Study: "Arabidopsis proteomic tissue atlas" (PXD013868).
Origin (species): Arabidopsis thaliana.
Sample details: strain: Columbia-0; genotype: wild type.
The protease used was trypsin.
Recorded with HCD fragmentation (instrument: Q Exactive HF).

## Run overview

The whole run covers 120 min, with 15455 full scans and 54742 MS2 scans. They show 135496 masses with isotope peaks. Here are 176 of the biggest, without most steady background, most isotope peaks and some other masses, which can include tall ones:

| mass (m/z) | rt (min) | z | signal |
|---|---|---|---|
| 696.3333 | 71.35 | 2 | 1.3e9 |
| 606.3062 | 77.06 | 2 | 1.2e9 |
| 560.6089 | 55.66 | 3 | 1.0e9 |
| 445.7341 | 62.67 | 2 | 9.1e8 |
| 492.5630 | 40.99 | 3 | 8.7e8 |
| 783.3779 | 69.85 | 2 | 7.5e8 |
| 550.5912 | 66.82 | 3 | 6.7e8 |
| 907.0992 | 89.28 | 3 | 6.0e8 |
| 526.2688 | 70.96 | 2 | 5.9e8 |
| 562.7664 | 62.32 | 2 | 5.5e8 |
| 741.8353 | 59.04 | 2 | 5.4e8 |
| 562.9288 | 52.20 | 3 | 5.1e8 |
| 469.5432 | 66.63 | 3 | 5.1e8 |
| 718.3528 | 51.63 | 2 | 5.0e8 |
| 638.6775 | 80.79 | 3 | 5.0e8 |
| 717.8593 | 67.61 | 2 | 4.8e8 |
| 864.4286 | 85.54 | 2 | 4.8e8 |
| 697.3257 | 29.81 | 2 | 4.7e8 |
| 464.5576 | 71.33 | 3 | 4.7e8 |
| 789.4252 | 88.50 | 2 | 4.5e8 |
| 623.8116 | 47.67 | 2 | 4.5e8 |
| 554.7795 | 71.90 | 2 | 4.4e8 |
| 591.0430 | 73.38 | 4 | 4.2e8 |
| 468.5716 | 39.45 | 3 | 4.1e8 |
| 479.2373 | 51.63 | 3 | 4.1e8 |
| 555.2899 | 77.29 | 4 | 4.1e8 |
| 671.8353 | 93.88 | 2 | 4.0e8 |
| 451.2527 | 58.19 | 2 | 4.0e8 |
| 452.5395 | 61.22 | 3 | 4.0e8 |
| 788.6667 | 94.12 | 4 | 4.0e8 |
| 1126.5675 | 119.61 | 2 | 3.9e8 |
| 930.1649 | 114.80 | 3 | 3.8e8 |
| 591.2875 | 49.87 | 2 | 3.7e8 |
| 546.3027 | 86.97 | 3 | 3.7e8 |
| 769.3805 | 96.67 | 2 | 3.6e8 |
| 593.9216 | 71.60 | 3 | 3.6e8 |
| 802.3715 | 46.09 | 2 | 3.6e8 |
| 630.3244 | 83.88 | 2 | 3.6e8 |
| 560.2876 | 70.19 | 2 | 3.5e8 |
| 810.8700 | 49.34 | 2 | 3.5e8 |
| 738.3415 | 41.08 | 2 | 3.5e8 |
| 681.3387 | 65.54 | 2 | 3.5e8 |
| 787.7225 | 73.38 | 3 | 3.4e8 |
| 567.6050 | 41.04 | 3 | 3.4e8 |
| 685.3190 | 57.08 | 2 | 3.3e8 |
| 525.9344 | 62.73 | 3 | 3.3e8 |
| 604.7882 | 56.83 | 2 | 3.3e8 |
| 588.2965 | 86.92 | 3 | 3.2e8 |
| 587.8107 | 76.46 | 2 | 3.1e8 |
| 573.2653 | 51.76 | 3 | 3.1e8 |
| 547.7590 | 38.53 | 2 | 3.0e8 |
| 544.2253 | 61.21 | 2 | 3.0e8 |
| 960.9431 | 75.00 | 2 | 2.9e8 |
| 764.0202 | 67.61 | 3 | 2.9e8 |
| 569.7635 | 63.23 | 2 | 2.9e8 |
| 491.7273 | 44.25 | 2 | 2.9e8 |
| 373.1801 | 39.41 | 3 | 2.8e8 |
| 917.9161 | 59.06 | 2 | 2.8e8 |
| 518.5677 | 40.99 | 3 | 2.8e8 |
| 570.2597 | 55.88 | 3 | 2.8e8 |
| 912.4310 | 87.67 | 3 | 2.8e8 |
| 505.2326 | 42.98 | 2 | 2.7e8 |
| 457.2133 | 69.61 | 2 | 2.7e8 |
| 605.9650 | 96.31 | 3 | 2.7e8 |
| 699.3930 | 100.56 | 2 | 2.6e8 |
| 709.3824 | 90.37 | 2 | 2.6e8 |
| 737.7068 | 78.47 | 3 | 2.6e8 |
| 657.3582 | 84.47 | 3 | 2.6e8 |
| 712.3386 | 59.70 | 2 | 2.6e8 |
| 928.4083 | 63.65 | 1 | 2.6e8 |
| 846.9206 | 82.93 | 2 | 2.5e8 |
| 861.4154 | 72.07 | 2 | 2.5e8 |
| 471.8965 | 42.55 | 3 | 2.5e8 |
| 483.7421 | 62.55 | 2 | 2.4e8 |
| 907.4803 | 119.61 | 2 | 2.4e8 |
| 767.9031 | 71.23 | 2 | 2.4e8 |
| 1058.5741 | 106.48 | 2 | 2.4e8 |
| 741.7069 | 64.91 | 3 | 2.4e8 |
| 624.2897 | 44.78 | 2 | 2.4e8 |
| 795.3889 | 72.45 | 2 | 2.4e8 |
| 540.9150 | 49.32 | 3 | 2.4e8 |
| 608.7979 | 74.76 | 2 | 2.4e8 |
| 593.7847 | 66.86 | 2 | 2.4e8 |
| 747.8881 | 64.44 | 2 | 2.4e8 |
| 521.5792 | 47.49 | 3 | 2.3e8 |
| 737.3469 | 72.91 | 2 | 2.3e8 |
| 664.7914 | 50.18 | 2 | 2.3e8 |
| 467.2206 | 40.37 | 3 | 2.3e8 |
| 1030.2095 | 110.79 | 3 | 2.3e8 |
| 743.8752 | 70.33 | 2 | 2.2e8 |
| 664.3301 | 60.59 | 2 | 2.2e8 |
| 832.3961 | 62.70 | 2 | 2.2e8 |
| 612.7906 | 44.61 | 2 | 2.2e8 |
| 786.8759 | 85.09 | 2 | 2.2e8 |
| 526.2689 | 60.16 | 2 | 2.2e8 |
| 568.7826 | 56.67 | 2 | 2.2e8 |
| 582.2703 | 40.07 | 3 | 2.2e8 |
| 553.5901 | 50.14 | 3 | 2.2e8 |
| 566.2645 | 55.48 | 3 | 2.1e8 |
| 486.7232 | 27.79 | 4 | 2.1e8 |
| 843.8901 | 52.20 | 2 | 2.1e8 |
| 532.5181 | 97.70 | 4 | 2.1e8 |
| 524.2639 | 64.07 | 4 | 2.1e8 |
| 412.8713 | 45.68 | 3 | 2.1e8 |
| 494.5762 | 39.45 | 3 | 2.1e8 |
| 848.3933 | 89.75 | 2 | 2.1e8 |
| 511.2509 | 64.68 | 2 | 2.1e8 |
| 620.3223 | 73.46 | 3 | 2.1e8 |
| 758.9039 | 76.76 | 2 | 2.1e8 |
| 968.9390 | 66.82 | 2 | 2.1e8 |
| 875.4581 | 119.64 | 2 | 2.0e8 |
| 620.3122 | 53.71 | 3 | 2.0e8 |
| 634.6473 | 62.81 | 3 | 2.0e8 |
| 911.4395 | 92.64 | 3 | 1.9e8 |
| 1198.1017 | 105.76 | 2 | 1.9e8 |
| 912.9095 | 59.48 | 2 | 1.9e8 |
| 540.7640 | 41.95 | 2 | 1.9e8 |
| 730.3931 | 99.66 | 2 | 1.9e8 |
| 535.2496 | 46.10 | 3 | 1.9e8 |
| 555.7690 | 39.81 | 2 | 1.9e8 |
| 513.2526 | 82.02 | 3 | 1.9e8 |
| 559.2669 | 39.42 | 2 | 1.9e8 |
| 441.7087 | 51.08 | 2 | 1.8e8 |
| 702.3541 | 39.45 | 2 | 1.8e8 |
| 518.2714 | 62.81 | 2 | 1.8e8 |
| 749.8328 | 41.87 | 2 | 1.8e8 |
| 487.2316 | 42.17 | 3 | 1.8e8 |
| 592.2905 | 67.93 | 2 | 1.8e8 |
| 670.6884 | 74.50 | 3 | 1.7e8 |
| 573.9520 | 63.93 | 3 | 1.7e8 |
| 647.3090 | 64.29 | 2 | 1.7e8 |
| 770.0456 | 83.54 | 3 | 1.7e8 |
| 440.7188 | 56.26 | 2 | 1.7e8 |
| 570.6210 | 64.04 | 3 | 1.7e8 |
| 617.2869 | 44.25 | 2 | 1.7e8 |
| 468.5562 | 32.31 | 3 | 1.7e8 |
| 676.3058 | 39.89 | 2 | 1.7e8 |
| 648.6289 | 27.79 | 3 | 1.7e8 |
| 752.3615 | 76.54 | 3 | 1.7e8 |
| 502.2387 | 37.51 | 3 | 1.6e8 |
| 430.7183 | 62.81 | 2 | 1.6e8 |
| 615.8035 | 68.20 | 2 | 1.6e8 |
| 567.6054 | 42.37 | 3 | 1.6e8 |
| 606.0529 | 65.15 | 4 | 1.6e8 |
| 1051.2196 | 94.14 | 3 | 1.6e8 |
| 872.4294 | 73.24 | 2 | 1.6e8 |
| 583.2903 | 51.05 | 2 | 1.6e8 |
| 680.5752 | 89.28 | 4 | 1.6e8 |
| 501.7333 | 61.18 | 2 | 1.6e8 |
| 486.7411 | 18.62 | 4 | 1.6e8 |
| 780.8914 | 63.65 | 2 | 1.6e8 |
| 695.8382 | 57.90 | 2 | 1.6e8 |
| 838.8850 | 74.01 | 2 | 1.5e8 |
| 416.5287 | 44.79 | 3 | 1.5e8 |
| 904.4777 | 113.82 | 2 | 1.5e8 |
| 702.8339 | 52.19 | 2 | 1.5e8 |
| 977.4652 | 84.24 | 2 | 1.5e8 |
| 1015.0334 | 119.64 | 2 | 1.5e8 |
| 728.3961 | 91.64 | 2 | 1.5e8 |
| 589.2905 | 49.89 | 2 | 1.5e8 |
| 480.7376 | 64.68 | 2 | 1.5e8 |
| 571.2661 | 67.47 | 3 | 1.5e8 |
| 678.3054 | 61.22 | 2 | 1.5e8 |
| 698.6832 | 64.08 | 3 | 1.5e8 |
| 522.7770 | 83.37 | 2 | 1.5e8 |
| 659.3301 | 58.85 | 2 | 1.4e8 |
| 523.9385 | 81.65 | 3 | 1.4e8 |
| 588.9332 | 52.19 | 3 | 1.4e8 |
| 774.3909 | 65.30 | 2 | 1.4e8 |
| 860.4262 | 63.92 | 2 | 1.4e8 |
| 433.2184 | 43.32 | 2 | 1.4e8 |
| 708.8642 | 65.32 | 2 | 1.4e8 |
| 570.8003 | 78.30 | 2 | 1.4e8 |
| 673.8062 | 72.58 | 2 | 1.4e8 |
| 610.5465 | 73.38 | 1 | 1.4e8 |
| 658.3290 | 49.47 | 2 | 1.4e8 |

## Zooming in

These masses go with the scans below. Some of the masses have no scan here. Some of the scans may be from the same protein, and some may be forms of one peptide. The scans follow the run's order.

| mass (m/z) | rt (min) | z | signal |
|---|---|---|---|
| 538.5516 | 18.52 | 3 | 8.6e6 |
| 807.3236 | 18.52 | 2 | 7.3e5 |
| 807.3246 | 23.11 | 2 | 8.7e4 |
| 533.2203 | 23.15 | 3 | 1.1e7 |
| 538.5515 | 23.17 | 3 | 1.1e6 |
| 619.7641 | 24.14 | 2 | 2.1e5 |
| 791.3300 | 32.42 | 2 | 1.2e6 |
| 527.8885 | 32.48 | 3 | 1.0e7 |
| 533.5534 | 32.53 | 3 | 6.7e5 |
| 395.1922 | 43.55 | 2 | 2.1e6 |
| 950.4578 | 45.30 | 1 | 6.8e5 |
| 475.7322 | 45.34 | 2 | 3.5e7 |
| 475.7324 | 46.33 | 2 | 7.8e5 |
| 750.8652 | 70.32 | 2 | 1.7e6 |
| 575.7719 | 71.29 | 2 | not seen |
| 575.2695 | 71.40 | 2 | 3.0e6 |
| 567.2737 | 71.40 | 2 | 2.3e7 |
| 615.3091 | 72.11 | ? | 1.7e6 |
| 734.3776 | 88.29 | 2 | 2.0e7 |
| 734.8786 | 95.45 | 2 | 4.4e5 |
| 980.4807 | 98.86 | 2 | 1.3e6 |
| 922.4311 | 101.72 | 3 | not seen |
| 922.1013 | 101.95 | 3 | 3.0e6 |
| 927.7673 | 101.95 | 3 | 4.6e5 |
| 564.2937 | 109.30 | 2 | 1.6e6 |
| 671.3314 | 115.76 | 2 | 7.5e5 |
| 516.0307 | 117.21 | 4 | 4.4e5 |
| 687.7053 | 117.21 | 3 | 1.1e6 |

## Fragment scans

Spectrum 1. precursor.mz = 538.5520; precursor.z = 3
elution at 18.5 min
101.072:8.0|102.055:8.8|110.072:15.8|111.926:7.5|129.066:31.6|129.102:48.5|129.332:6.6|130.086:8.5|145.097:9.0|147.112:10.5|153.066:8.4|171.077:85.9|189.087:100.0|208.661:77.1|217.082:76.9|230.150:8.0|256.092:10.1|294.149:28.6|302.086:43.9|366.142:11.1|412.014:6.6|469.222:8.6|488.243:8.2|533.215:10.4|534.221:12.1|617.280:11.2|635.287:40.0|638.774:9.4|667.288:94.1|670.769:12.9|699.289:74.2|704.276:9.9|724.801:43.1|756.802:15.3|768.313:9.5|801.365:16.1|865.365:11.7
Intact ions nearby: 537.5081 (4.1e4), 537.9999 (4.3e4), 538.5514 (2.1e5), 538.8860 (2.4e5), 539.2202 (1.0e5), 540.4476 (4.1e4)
Best match: TDGGM[+15.9949]RDPSEEEM[+15.9949]K
Confidence: confident
Next best: n/a
Source protein: Structural maintenance of chromosomes flexible hinge domain-containing protein GMI1 (GMI1, F4KFS5)
Annotated peaks:
  189.09 a2
  667.29 y12-CH4SO 2+
  217.08 b2
  699.29 y12 2+
  129.10 y1-H2O
  724.80 y13-CH4SO 2+
  294.15 y2
  801.37 y7-CH4SO
  756.80 y13 2+
  534.22 y4-H2O
  865.37 y7
  617.28 y5-CH4SO
  366.14 b7-H2O 2+
  147.11 y1
  256.09 b3-H2O
  768.31 y6
  102.06 E immonium
  130.09 y1-NH3
  230.15 y2-CH4SO

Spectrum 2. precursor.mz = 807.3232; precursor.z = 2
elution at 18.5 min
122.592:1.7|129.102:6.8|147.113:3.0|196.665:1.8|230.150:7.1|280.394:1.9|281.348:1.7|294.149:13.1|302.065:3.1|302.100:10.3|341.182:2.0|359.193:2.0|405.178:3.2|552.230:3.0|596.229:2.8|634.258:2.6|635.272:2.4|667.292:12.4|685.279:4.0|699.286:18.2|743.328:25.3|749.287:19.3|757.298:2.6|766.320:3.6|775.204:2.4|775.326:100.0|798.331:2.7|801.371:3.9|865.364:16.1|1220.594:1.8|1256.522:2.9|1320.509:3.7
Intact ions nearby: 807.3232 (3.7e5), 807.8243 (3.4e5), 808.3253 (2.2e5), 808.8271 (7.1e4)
Same neutral mass as scan 1, at another charge and at about the same time. Recurring here: scan 1's y1, y2, y7 and y12 2+.
Best match: TDGGM[+15.9949]RDPSEEEM[+15.9949]K
Confidence: confident
Next best: n/a
Source protein: Structural maintenance of chromosomes flexible hinge domain-containing protein GMI1 (GMI1, F4KFS5)
Annotated peaks:
  775.33 prec-CH4SO 2+
  749.29 b7
  699.29 y12 2+
  865.36 y7
  294.15 y2
  230.15 y2-CH4SO
  129.10 y1-H2O
  1320.51 b12
  405.18 y3-H2O
  147.11 y1
  552.23 y4
  596.23 b11 2+
  798.33 prec-H2O 2+
  634.26 b6
  359.19 y3-CH4SO

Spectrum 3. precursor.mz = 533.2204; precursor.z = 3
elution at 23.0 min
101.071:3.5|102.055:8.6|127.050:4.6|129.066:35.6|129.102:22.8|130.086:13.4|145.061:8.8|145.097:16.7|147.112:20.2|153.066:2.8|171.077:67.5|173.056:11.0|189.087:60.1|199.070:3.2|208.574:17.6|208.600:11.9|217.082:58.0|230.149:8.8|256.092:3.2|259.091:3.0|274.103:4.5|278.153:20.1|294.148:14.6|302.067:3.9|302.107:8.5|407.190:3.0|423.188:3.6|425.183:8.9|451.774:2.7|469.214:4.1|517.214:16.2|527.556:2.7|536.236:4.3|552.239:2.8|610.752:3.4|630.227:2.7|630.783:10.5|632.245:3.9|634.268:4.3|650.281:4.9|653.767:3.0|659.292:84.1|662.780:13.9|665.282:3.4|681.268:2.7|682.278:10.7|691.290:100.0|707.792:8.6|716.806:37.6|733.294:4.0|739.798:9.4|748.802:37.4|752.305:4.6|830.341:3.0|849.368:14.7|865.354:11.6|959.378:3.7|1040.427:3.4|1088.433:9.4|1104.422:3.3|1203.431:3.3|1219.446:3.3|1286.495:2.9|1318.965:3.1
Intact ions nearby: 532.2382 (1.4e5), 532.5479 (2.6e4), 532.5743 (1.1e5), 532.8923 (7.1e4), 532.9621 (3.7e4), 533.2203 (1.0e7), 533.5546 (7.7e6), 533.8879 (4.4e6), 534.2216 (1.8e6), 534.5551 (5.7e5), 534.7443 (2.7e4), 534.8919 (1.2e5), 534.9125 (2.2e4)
Against scan 2, this peptide measures about 15.99 Da lighter. Shared peaks include scan 2's b6 and y1. Shifted by that mass, divided by the ion's charge: scan 2's y2 to 278.15, y4 to 536.24, y7 to 849.37, y12 2+ to 691.29.
Best match: TDGGM[+15.9949]RDPSEEEMK
Confidence: tentative
Next best: TDGGMRDPSEEEM[+15.9949]K, doubtful
Source protein: Structural maintenance of chromosomes flexible hinge domain-containing protein GMI1 (GMI1, F4KFS5)
Annotated peaks for the leading candidate:
  691.29 y12 2+
  659.29 y12-CH4SO 2+
  189.09 a2
  217.08 b2
  716.81 y13-CH4SO 2+
  748.80 y13 2+
  129.10 y1-H2O
  147.11 y1
  278.15 y2
  849.37 y7
  662.78 y11 2+
  130.09 y1-NH3
  173.06 int(DG)
  682.28 y12-H2O 2+
  630.78 y11-CH4SO 2+
  739.80 y13-H2O 2+
  425.18 y7 2+
  145.06 int(DG-CO)
  102.06 E immonium
  752.31 y6
  274.10 b3
  634.27 b6
  536.24 y4
  665.28 y5
  199.07 b2-H2O
  256.09 b3-H2O
  407.19 y3
  259.09 int(EE)
  653.77 y11-H2O 2+
  552.24 y9-NH3 2+

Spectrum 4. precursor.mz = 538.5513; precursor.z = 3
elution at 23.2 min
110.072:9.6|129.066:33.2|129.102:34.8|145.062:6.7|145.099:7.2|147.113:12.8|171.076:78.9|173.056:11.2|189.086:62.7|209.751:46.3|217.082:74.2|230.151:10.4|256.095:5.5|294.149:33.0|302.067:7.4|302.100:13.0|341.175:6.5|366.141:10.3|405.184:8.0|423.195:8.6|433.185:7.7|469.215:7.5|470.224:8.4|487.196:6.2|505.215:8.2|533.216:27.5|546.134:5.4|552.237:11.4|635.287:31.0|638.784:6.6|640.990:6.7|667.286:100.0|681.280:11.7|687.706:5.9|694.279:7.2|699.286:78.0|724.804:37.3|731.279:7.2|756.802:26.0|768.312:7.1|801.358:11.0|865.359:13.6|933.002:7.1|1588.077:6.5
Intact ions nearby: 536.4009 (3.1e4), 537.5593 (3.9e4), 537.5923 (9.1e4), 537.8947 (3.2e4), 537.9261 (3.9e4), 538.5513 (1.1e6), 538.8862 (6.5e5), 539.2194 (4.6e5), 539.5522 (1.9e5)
Same neutral mass as scan 2, at another charge, but 5 min later. Recurring here: scan 2's y1, y2, y4, y7 and y12 2+.
Best match: TDGGM[+15.9949]RDPSEEEM[+15.9949]K
Confidence: confident
Next best: n/a
Source protein: Structural maintenance of chromosomes flexible hinge domain-containing protein GMI1 (GMI1, F4KFS5)
Annotated peaks:
  667.29 y12-CH4SO 2+
  699.29 y12 2+
  217.08 b2
  189.09 a2
  724.80 y13-CH4SO 2+
  129.10 y1-H2O
  294.15 y2
  756.80 y13 2+
  865.36 y7
  147.11 y1
  681.28 y5
  552.24 y4
  173.06 int(DG)
  801.36 y7-CH4SO
  230.15 y2-CH4SO
  366.14 b7-H2O 2+
  423.20 y3
  405.18 y3-H2O
  433.19 y7 2+
  731.28 b7-H2O
  768.31 y6
  145.06 int(DG-CO)
  256.10 b3-H2O

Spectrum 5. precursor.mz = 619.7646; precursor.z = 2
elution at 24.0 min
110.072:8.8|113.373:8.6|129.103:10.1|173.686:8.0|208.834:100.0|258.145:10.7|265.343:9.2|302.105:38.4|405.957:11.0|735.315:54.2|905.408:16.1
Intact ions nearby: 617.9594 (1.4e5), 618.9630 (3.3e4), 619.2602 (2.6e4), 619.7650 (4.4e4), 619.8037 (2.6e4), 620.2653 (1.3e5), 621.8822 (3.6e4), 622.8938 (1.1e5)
Best match: GEM[+15.9949]GLSEEDQK
Confidence: tentative
Next best: n/a
Source protein: Sucrase/ferredoxin-like family protein (C24_LOCUS19318, A0A5S9XW38), if the peptide is right
Annotated peaks:
  735.32 y6
  905.41 y8
  258.15 y2-NH3
  129.10 y1-H2O

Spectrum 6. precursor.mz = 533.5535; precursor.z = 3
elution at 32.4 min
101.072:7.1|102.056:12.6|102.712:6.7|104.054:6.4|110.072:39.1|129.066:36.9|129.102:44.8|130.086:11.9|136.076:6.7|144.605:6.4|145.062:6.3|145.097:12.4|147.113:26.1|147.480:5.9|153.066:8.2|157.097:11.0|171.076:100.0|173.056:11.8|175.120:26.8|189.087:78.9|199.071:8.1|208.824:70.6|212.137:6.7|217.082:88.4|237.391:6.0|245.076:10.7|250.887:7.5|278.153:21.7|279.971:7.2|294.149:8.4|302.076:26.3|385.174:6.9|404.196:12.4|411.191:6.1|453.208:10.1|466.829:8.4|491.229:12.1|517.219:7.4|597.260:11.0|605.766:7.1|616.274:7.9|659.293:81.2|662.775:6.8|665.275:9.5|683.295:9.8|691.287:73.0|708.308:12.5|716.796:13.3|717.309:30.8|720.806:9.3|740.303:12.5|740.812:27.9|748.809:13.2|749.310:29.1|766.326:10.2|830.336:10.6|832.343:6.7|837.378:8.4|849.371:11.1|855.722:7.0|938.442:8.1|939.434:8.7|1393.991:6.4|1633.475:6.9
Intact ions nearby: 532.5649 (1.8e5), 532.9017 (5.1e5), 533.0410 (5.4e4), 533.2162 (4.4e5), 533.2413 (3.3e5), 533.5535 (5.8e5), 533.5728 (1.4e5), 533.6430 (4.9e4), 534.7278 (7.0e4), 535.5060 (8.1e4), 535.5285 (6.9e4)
Best match: TDGGM[+15.9949]RDPSEEEMK as its M+1 isotope
Confidence: confident
Next best: n/a
Source protein: Structural maintenance of chromosomes flexible hinge domain-containing protein GMI1 (GMI1, F4KFS5)
Annotated peaks:
  217.08 b2
  659.29 y12-CH4SO 2+
  189.09 a2
  691.29 y12 2+
  129.10 y1-H2O
  749.31 y13 2+ M+1
  147.11 y1
  278.15 y2
  748.81 y13 2+
  102.06 E immonium
  740.30 y13-NH3 2+
  130.09 y1-NH3
  849.37 y7
  665.28 y5
  199.07 b2-H2O
  662.78 y11 2+
  832.34 y7-NH3
  104.05 M immonium

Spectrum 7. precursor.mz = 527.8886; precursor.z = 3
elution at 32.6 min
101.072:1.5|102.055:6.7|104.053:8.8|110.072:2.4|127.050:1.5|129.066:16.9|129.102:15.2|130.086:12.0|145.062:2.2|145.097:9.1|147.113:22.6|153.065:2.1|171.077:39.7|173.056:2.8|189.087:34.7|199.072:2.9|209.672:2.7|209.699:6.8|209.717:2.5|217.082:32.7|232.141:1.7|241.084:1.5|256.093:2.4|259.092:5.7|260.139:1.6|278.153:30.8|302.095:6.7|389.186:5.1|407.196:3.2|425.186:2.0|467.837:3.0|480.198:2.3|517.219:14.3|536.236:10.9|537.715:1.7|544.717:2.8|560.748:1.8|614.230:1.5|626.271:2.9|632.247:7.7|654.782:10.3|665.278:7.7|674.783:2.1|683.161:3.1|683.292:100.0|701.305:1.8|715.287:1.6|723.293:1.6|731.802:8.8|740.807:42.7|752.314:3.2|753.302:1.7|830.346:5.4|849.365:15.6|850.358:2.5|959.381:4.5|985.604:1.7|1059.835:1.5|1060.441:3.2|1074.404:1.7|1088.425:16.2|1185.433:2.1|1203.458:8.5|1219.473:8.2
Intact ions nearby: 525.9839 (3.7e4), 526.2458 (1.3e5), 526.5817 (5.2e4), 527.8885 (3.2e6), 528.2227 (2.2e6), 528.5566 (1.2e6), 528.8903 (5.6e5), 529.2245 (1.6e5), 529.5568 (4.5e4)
Relative to scan 4, the neutral mass is about 31.99 Da lighter. Shared peaks include scan 4's b2 and y1. Shifted by that mass, divided by the ion's charge: that scan's y12 2+ to 683.29, y13 2+ to 740.81.
Best match: TDGGMRDPSEEEMK
Confidence: confident
Next best: n/a
Source protein: Structural maintenance of chromosomes flexible hinge domain-containing protein GMI1 (GMI1, F4KFS5)
Annotated peaks:
  683.29 y12 2+
  740.81 y13 2+
  189.09 a2
  217.08 b2
  278.15 y2
  147.11 y1
  849.37 y7
  129.10 y1-H2O
  130.09 y1-NH3
  536.24 y4
  654.78 y11 2+
  104.05 M immonium
  731.80 y13-H2O 2+
  665.28 y5
  102.06 E immonium
  259.09 int(EE)
  830.35 b8
  389.19 y3-H2O
  752.31 y6
  407.20 y3
  199.07 b2-H2O
  626.27 y10 2+
  173.06 int(DG)
  256.09 b3-H2O
  145.06 int(DG-CO)
  674.78 y12-NH3 2+
  425.19 y7 2+
  560.75 y9 2+
  715.29 b7-H2O
  241.08 int(EE-H2O)

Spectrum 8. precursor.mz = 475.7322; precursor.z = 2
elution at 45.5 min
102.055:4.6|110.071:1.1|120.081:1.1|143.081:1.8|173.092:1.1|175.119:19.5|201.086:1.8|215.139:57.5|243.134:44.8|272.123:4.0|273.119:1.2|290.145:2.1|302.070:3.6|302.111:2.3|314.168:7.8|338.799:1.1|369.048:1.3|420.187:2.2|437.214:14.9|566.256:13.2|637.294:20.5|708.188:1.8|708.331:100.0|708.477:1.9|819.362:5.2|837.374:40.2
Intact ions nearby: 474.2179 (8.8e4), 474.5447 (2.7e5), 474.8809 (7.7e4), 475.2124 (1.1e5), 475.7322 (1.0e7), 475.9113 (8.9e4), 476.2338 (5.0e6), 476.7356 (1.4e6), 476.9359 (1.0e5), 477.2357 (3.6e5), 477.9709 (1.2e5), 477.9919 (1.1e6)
Best match: IEAAEFDR
Confidence: confident
Next best: n/a
Source protein: Sucrase/ferredoxin-like family protein (C24_LOCUS19318, A0A5S9XW38)
Annotated peaks:
  708.33 y6
  215.14 a2
  243.13 b2
  837.37 y7
  637.29 y5
  175.12 y1
  437.21 y3
  566.26 y4
  314.17 b3
  819.36 y7-H2O
  102.06 E immonium
  272.12 int(EAA)
  420.19 y3-NH3
  290.15 y2
  201.09 int(EA)
  143.08 int(AA)
  273.12 y2-NH3
  120.08 F immonium
  173.09 int(EA-CO)

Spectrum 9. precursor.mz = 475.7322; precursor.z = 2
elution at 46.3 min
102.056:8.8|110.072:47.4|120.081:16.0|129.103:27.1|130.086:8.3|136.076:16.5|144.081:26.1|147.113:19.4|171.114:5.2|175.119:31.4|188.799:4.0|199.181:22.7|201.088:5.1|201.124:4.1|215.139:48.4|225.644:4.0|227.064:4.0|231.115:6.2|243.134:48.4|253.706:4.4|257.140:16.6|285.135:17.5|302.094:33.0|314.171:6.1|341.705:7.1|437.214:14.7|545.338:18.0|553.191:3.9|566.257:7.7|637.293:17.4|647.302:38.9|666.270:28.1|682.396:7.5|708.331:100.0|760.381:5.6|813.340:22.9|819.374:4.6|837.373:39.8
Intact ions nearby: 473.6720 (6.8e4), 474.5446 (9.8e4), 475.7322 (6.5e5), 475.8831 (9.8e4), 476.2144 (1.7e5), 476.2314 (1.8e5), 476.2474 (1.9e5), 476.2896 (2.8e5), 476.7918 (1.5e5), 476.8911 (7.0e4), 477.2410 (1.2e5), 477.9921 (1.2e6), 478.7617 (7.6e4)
The same precursor as scan 8. Recurring here: that scan's b2, b3, y1, y3, y4, y5, y6 and y7.
Best match: IEAAEFDR
Confidence: confident
Next best: n/a
Source protein: Sucrase/ferredoxin-like family protein (C24_LOCUS19318, A0A5S9XW38)
Annotated peaks:
  708.33 y6
  215.14 a2
  243.13 b2
  837.37 y7
  175.12 y1
  637.29 y5
  120.08 F immonium
  437.21 y3
  102.06 E immonium
  566.26 y4
  314.17 b3
  201.09 int(EA)

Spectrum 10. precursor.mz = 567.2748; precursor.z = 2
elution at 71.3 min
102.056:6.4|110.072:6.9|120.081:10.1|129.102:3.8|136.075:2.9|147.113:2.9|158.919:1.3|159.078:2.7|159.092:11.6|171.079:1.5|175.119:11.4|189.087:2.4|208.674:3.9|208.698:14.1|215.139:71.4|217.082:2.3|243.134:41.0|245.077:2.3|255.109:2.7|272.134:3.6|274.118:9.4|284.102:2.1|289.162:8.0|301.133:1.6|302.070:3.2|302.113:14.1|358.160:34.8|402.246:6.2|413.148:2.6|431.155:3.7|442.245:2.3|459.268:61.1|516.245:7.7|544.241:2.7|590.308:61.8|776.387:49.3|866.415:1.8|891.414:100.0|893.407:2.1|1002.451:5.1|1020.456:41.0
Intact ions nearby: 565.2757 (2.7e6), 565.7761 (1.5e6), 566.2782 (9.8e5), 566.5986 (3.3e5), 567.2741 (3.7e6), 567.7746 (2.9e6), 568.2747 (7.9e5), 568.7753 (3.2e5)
Best match: IEDWMGINR
Confidence: confident
Next best: n/a
Source protein: Structural maintenance of chromosomes flexible hinge domain-containing protein GMI1 (GMI1, F4KFS5)
Annotated peaks:
  891.41 y7
  215.14 a2
  590.31 y5
  459.27 y4
  776.39 y6
  243.13 b2
  1020.46 y8
  358.16 b3
  302.11 int(DW)
  159.09 W immonium
  175.12 y1
  274.12 int(DW-CO)
  289.16 y2
  516.25 a4
  102.06 E immonium
  402.25 y3
  1002.45 y8-H2O
  431.16 int(EDW)
  272.13 y2-NH3
  544.24 b4
  413.15 int(EDW-H2O)
  217.08 int(ED-CO)
  245.08 int(ED)
  442.25 y4-NH3

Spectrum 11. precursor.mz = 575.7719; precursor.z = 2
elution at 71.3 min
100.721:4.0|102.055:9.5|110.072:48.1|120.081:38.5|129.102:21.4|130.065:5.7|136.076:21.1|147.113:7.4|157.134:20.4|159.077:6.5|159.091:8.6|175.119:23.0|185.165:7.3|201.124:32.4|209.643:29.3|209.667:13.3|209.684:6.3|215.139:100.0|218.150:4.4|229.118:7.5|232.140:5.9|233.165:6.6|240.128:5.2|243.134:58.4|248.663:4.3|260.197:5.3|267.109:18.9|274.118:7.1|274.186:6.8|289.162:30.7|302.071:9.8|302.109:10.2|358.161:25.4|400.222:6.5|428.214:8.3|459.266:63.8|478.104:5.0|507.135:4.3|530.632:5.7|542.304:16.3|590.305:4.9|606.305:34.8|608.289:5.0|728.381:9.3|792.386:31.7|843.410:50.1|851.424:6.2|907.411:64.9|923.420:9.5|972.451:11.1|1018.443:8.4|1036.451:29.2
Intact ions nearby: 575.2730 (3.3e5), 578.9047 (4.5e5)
Best match: IEDWM[+15.9949]GINR as its M+1 isotope
Confidence: fairly confident
Next best: IEDW[+15.9949]MGINR as its M+1 isotope, doubtful
Source protein: Structural maintenance of chromosomes flexible hinge domain-containing protein GMI1 (GMI1, F4KFS5)
Annotated peaks for the leading candidate:
  215.14 a2
  907.41 y7
  459.27 y4
  243.13 b2
  843.41 y7-CH4SO
  606.31 y5
  792.39 y6
  289.16 y2
  1036.45 y8
  358.16 b3
  175.12 y1
  542.30 y5-CH4SO
  972.45 y8-CH4SO
  102.06 E immonium
  728.38 y6-CH4SO
  159.09 W immonium
  1018.44 y8-H2O

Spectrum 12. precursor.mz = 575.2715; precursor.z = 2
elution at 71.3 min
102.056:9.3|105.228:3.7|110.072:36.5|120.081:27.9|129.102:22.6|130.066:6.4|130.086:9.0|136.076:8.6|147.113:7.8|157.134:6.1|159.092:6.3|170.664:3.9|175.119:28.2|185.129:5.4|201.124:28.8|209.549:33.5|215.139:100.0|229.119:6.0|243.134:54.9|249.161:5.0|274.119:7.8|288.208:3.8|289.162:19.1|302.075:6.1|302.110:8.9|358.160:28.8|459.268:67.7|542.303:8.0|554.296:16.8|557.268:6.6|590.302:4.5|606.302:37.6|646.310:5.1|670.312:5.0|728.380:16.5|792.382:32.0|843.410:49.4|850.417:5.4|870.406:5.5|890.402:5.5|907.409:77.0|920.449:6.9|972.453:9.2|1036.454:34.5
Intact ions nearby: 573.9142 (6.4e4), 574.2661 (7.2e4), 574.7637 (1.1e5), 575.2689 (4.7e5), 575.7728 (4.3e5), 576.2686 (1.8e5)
Compared with scan 10, this peptide measures about 15.99 Da heavier. Recurring here: scan 10's b2, b3, y1, y2 and y4. Moved by the same mass: scan 10's y5 to 606.30, y6 to 792.38, y7 to 907.41, y8 to 1036.45.
Best match: IEDWM[+15.9949]GINR
Confidence: confident
Next best: n/a
Source protein: Structural maintenance of chromosomes flexible hinge domain-containing protein GMI1 (GMI1, F4KFS5)
Annotated peaks:
  215.14 a2
  907.41 y7
  459.27 y4
  243.13 b2
  843.41 y7-CH4SO
  606.30 y5
  1036.45 y8
  792.38 y6
  358.16 b3
  175.12 y1
  289.16 y2
  728.38 y6-CH4SO
  102.06 E immonium
  972.45 y8-CH4SO
  542.30 y5-CH4SO
  159.09 W immonium

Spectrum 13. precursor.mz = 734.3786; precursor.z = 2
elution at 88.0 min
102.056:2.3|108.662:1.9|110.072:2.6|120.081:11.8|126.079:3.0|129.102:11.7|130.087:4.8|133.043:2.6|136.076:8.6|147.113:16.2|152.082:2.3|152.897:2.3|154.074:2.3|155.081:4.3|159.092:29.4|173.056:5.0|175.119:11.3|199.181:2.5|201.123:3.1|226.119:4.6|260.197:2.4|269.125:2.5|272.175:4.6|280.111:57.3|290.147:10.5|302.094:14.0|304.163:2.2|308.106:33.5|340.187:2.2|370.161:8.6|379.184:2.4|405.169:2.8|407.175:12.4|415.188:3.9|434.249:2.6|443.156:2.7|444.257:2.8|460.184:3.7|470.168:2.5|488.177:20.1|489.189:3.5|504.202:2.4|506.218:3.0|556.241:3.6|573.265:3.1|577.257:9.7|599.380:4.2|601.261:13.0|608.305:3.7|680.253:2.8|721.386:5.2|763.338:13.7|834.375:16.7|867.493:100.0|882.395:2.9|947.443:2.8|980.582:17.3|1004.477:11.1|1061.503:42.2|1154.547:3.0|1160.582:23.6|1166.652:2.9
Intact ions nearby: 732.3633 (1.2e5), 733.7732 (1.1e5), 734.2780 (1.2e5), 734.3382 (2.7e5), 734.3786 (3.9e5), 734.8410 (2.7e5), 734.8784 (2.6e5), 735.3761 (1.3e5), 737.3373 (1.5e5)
Best match: DGEWLPGNPELLK
Confidence: confident
Next best: n/a
Source protein: Sucrase/ferredoxin-like family protein (C24_LOCUS19318, A0A5S9XW38)
Annotated peaks:
  867.49 y8
  159.09 W immonium
  488.18 b4
  980.58 y9
  147.11 y1
  302.09 b3
  601.26 b5
  129.10 y1-H2O
  173.06 b2
  130.09 y1-NH3
  599.38 y5
  608.31 int(PGNPEL)
  460.18 a4
  573.27 a5
  1166.65 y10
  434.25 y8 2+
  470.17 b4-H2O
  269.13 int(PGN)
  260.20 y2
  102.06 E immonium
  340.19 int(PEL)
Likely also present: C[+57.0215]FVGGLAWATDDR, charge 2, m/z 734.34; its peaks: y1 175.12, y2 290.15, b2 308.11, b3 407.18, y4 506.22, y5 577.26, y6 763.34, y7 834.38, y9 1004.48, y10 1061.50

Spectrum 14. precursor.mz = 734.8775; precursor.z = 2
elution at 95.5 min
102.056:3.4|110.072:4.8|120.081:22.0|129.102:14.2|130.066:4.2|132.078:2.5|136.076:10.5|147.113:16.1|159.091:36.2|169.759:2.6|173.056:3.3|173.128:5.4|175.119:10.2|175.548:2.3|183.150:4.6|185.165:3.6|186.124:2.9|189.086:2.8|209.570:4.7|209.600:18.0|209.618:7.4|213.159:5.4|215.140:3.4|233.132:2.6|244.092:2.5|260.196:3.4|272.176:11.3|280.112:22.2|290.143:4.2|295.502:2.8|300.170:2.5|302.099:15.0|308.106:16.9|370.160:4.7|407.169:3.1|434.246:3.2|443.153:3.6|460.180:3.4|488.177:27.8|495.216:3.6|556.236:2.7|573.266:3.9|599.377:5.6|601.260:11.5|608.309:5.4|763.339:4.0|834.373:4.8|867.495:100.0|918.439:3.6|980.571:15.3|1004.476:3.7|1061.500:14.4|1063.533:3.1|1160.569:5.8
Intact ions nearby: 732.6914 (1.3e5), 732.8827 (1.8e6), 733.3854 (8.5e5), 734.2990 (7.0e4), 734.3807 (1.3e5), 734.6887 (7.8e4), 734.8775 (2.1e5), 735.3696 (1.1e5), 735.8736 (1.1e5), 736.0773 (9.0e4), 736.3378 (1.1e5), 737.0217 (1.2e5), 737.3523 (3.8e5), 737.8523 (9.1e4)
Best match: DGEWLPGNPELLK as its M+1 isotope
Confidence: confident
Next best: n/a
Source protein: Sucrase/ferredoxin-like family protein (C24_LOCUS19318, A0A5S9XW38)
Annotated peaks:
  867.50 y8
  159.09 W immonium
  488.18 b4
  147.11 y1
  980.57 y9
  302.10 b3
  129.10 y1-H2O
  601.26 b5
  272.18 int(WL-CO)
  599.38 y5
  573.27 a5
  495.22 int(PGNPE)
  260.20 y2
  460.18 a4
  102.06 E immonium
  173.06 b2
  434.25 y8 2+
  300.17 int(WL)

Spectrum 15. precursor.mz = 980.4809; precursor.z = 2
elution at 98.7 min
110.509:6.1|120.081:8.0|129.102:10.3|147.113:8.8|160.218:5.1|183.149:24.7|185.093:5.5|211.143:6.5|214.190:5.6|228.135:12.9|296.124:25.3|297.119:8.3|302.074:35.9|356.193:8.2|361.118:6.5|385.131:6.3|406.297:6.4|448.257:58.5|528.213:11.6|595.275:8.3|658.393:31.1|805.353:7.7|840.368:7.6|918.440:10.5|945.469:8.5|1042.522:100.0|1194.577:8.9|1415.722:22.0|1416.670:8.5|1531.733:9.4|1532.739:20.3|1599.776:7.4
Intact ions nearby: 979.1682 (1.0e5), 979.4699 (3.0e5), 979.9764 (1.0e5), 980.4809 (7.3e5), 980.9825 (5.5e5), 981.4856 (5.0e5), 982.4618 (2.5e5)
Best match: LAMDNPYLPN[+0.9840]GDPIPGFK
Confidence: fairly confident
Next best: n/a
Source protein: Structural maintenance of chromosomes flexible hinge domain-containing protein GMI1 (GMI1, F4KFS5)
Annotated peaks:
  1042.52 y10
  448.26 y4
  658.39 y6
  183.15 int(LP-CO)
  1415.72 y13
  528.21 b5-NH3
  918.44 b8
  129.10 y1-H2O
  147.11 y1
  945.47 y9
  595.28 int(PN[+0.9840]GDPI)
  120.08 F immonium
  805.35 b7
  361.12 int(MDN)
  211.14 int(LP)

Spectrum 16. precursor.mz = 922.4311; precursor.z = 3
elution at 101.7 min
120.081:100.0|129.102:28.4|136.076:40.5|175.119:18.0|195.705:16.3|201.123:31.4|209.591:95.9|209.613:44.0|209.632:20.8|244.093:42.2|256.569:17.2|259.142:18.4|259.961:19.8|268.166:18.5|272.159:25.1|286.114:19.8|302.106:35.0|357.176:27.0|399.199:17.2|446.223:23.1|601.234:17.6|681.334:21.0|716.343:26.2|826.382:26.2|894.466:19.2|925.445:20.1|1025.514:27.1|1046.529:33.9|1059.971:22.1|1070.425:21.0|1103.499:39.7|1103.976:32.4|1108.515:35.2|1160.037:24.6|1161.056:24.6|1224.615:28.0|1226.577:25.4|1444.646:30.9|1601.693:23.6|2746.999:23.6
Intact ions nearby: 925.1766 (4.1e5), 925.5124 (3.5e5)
Best match: SSSLALSSETSLMDMAQYTEDLKEK as its M+1 isotope
Confidence: fairly confident
Next best: n/a
Source protein: Structural maintenance of chromosomes flexible hinge domain-containing protein GMI1 (GMI1, F4KFS5)
Annotated peaks:
  244.09 b3-H2O
  136.08 Y immonium
  1103.50 y19 2+
  129.10 y1-H2O
  1224.62 y10
  1025.51 y8
  357.18 b4-H2O
  272.16 int(SLA)
  1160.04 y20 2+
  1601.69 y13
  446.22 b5
  1059.97 y18 2+

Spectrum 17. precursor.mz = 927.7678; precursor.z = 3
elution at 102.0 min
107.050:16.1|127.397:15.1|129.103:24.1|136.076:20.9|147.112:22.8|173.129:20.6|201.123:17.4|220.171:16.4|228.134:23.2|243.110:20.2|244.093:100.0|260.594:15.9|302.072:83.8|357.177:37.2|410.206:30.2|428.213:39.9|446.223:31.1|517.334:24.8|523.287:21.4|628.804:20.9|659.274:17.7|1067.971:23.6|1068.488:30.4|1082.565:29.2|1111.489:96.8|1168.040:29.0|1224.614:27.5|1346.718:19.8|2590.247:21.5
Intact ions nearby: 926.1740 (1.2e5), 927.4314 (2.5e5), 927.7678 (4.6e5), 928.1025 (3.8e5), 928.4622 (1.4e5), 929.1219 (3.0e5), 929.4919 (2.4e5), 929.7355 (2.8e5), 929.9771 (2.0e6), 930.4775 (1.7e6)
Best match: SSSLALSSETSLM[+15.9949]DMAQYTEDLKEK as its M+1 isotope
Confidence: tentative
Next best: SSSLALSSETSLMDM[+15.9949]AQYTEDLKEK as its M+1 isotope, doubtful
Source protein: Structural maintenance of chromosomes flexible hinge domain-containing protein GMI1 (GMI1, F4KFS5)
Annotated peaks for the leading candidate:
  244.09 b3-H2O
  1111.49 y19 2+
  428.21 b5-H2O
  357.18 b4-H2O
  446.22 b5
  1168.04 y20 2+
  1224.61 y10
  517.33 y4
  129.10 y1-H2O
  1067.97 y18 2+
  147.11 y1
  136.08 Y immonium
  173.13 int(SL-CO)
  201.12 int(SL)

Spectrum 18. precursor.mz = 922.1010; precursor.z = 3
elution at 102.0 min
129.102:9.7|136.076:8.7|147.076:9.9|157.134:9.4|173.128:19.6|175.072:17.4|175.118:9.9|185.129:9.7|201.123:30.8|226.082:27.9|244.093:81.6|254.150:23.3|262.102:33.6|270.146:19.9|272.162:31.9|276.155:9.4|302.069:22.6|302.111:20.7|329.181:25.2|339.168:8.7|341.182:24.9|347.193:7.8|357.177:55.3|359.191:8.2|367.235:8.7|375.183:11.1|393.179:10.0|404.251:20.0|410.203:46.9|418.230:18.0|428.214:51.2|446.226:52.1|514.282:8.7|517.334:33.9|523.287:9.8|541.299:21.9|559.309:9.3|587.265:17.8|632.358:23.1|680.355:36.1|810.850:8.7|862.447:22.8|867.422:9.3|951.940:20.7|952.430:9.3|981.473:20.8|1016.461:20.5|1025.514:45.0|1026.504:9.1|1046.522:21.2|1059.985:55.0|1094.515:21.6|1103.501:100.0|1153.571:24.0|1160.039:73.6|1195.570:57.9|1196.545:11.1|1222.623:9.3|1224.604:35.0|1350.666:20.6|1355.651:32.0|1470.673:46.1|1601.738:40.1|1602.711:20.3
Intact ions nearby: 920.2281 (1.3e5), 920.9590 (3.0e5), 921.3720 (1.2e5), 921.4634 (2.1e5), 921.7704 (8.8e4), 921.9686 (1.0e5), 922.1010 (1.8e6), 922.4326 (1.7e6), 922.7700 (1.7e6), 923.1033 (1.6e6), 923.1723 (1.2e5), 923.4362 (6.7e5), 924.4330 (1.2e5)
Best match: SSSLALSSETSLMDMAQYTEDLKEK
Confidence: confident
Next best: n/a
Source protein: Structural maintenance of chromosomes flexible hinge domain-containing protein GMI1 (GMI1, F4KFS5)
Annotated peaks:
  1103.50 y19 2+
  244.09 b3-H2O
  1160.04 y20 2+
  1195.57 y21 2+
  357.18 b4-H2O
  1059.99 y18 2+
  446.23 b5
  428.21 b5-H2O
  1470.67 y12
  1025.51 y8
  1601.74 y13
  1224.60 y10
  517.33 y4
  262.10 b3
  1355.65 y11
  272.16 int(SLA)
  201.12 int(SL)
  1153.57 y9
  254.15 int(SLA-H2O)
  632.36 y5
  862.45 y7
  541.30 b6-H2O
  1094.52 y19-H2O 2+
  951.94 y16 2+
  1016.46 y17 2+
  404.25 y3
  173.13 int(SL-CO)
  418.23 a5
  175.07 b2
  375.18 b4
  393.18 int(QYT)
  147.08 a2
  185.13 int(LA)
  129.10 y1-H2O
  157.13 int(LA-CO)
  276.16 y2
  559.31 b6
  136.08 Y immonium
  359.19 int(SSLA)
  347.19 a4

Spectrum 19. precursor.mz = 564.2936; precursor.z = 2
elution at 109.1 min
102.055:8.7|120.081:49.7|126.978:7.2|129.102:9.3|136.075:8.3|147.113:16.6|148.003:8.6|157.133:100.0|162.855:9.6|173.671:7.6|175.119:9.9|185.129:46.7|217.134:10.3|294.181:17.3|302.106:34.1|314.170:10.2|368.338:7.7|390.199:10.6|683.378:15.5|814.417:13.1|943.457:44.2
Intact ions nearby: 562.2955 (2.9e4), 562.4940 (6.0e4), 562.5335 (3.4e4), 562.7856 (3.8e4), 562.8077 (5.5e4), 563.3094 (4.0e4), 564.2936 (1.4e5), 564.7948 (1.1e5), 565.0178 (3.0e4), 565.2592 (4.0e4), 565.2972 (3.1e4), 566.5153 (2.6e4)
Best match: ALEMFELFK
Confidence: confident
Next best: n/a
Source protein: Pentatricopeptide repeat-containing protein At1g20230 (PCMP-H21, Q9LNU6)
Annotated peaks:
  157.13 a2
  120.08 F immonium
  185.13 b2
  943.46 y7
  294.18 y2
  147.11 y1
  683.38 y5
  814.42 y6
  390.20 int(FEL)
  314.17 b3
  129.10 y1-H2O
  102.06 E immonium

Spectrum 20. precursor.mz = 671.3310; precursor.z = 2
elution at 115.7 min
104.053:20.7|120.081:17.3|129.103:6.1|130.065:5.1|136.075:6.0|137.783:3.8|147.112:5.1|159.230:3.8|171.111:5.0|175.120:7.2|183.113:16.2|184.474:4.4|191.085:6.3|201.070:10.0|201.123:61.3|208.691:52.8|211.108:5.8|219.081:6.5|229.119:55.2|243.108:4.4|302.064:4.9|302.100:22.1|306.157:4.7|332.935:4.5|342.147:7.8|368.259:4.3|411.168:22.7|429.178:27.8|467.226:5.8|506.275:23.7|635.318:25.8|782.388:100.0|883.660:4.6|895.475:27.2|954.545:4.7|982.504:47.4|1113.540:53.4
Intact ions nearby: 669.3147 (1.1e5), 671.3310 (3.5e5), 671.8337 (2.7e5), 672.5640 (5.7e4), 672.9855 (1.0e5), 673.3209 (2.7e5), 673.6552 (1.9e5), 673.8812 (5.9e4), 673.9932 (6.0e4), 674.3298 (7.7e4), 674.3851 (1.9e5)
Best match: EVMSIFESLMR
Confidence: confident
Next best: n/a
Source protein: Pentatricopeptide repeat-containing protein At1g20230 (PCMP-H21, Q9LNU6)
Annotated peaks:
  782.39 y6
  201.12 a2
  229.12 b2
  1113.54 y9
  982.50 y8
  429.18 b4-H2O
  895.48 y7
  635.32 y5
  506.28 y4
  104.05 M immonium
  120.08 F immonium
  201.07 int(MS-H2O)
  342.15 b3-H2O
  175.12 y1
  219.08 int(MS)
  191.09 int(MS-CO)
  211.11 b2-H2O
  306.16 y2

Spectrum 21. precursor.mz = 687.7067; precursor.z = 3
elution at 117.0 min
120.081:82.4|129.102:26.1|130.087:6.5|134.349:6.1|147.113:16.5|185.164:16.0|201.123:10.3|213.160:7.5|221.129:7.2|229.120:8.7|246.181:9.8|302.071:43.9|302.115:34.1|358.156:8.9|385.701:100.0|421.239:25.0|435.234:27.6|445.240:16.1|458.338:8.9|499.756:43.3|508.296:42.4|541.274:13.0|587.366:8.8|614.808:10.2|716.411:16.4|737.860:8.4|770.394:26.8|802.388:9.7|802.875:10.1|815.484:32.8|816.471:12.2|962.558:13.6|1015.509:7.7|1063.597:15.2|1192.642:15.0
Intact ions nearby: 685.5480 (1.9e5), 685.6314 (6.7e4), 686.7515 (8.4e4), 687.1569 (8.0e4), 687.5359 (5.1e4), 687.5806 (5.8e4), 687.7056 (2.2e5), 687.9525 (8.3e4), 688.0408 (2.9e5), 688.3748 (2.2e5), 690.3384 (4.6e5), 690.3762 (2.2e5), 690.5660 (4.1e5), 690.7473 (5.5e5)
Best match: RLTHFDVETFVEEVLVK
Confidence: confident
Next best: n/a
Source protein: Sucrase/ferredoxin-like family protein (C24_LOCUS19318, A0A5S9XW38)
Annotated peaks:
  385.70 b6 2+
  120.08 F immonium
  499.76 b8 2+
  508.30 b4
  815.48 y7
  435.23 b7 2+
  770.39 b6
  129.10 y1-H2O
  147.11 y1
  716.41 y6
  185.16 int(VL-CO)
  1063.60 y9
  1192.64 y10
  962.56 y8
  541.27 b9-H2O 2+
  201.12 int(VE-CO)
  614.81 b10-H2O 2+
  246.18 y2
  802.39 b13 2+
  458.34 y4
  587.37 y5
  229.12 int(VE)
  737.86 b12 2+
  213.16 int(VL)
  130.09 y1-NH3

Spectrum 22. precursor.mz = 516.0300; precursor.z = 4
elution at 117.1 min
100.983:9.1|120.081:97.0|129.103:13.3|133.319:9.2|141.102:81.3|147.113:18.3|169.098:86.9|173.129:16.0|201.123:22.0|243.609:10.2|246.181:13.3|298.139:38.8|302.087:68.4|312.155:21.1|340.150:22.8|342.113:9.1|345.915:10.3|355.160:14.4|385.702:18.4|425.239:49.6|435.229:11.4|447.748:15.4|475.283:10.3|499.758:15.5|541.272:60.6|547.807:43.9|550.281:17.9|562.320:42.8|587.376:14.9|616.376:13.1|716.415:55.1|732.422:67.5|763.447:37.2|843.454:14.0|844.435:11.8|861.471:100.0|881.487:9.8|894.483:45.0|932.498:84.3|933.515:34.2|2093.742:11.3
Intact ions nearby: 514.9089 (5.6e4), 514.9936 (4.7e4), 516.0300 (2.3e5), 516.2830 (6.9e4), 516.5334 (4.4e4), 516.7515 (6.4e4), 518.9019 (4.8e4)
The same neutral mass as scan 21, at another charge and at about the same time. Shared peaks include scan 21's b6 2+, b8 2+, y1, y2, y5 and y6.
Best match: RLTHFDVETFVEEVLVK
Confidence: confident
Next best: n/a
Source protein: Sucrase/ferredoxin-like family protein (C24_LOCUS19318, A0A5S9XW38)
Annotated peaks:
  120.08 F immonium
  541.27 b9-H2O 2+
  716.42 y6
  385.70 b6 2+
  147.11 y1
  550.28 b9 2+
  499.76 b8 2+
  587.38 y5
  129.10 y1-H2O
  246.18 y2

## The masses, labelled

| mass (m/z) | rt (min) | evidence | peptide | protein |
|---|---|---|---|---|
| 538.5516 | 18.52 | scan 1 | TDGGM[+15.9949]RDPSEEEM[+15.9949]K | GMI1 |
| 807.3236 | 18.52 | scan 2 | TDGGM[+15.9949]RDPSEEEM[+15.9949]K | GMI1 |
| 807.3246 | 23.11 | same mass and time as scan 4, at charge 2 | TDGGM[+15.9949]RDPSEEEM[+15.9949]K | GMI1 |
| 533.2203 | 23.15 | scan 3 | TDGGM[+15.9949]RDPSEEEMK (site uncertain) | GMI1 |
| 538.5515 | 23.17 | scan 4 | TDGGM[+15.9949]RDPSEEEM[+15.9949]K | GMI1 |
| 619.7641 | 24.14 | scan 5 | GEM[+15.9949]GLSEEDQK (uncertain) | Sucrase/ferredoxin-like family protein (A0A5S9XW38), if the peptide is right |
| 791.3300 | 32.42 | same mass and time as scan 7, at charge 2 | TDGGMRDPSEEEMK | GMI1 |
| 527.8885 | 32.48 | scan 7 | TDGGMRDPSEEEMK | GMI1 |
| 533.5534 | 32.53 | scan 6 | TDGGM[+15.9949]RDPSEEEMK as its M+1 isotope | GMI1 |
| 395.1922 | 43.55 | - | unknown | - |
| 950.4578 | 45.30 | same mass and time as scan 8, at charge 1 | IEAAEFDR | Sucrase/ferredoxin-like family protein (A0A5S9XW38) |
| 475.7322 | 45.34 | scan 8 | IEAAEFDR | Sucrase/ferredoxin-like family protein (A0A5S9XW38) |
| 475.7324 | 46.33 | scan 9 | IEAAEFDR | Sucrase/ferredoxin-like family protein (A0A5S9XW38) |
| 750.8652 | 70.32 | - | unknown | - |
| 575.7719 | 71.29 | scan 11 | IEDWM[+15.9949]GINR as its M+1 isotope (site uncertain) | GMI1 |
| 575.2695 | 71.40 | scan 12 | IEDWM[+15.9949]GINR | GMI1 |
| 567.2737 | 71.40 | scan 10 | IEDWMGINR | GMI1 |
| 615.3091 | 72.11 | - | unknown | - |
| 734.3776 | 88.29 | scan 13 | DGEWLPGNPELLK | Sucrase/ferredoxin-like family protein (A0A5S9XW38) |
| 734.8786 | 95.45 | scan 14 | DGEWLPGNPELLK as its M+1 isotope | Sucrase/ferredoxin-like family protein (A0A5S9XW38) |
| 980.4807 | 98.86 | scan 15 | LAMDNPYLPN[+0.9840]GDPIPGFK | GMI1 |
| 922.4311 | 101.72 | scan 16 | SSSLALSSETSLMDMAQYTEDLKEK as its M+1 isotope | GMI1 |
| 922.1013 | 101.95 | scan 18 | SSSLALSSETSLMDMAQYTEDLKEK | GMI1 |
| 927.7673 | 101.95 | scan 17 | SSSLALSSETSLM[+15.9949]DMAQYTEDLKEK as its M+1 isotope (site uncertain) | GMI1 |
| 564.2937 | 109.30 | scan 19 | ALEMFELFK | PCMP-H21 |
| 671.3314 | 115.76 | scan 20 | EVMSIFESLMR | PCMP-H21 |
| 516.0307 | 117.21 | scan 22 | RLTHFDVETFVEEVLVK | Sucrase/ferredoxin-like family protein (A0A5S9XW38) |
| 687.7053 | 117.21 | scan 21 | RLTHFDVETFVEEVLVK | Sucrase/ferredoxin-like family protein (A0A5S9XW38) |

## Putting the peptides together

- Scans 1, 2, 3, 4, 6, 7, 10, 11, 12, 15, 16, 17 and 18: 4 peptides of Structural maintenance of chromosomes flexible hinge domain-containing protein GMI1 (GMI1, F4KFS5). These scans cover residues 303-316, 1034-1042, 1240-1264 and 1440-1457 of its 1598 residues.
- Scans 8, 9, 13, 14, 21 and 22: 3 peptides of Sucrase/ferredoxin-like family protein (C24_LOCUS19318, A0A5S9XW38). These scans cover residues 100-107 and 156-185 of its 443 residues. Scan 5 may belong here too.
- Scans 19 and 20: 2 peptides of Pentatricopeptide repeat-containing protein At1g20230 (PCMP-H21, Q9LNU6). These scans cover residues 337-345 and 472-482 of its 760 residues.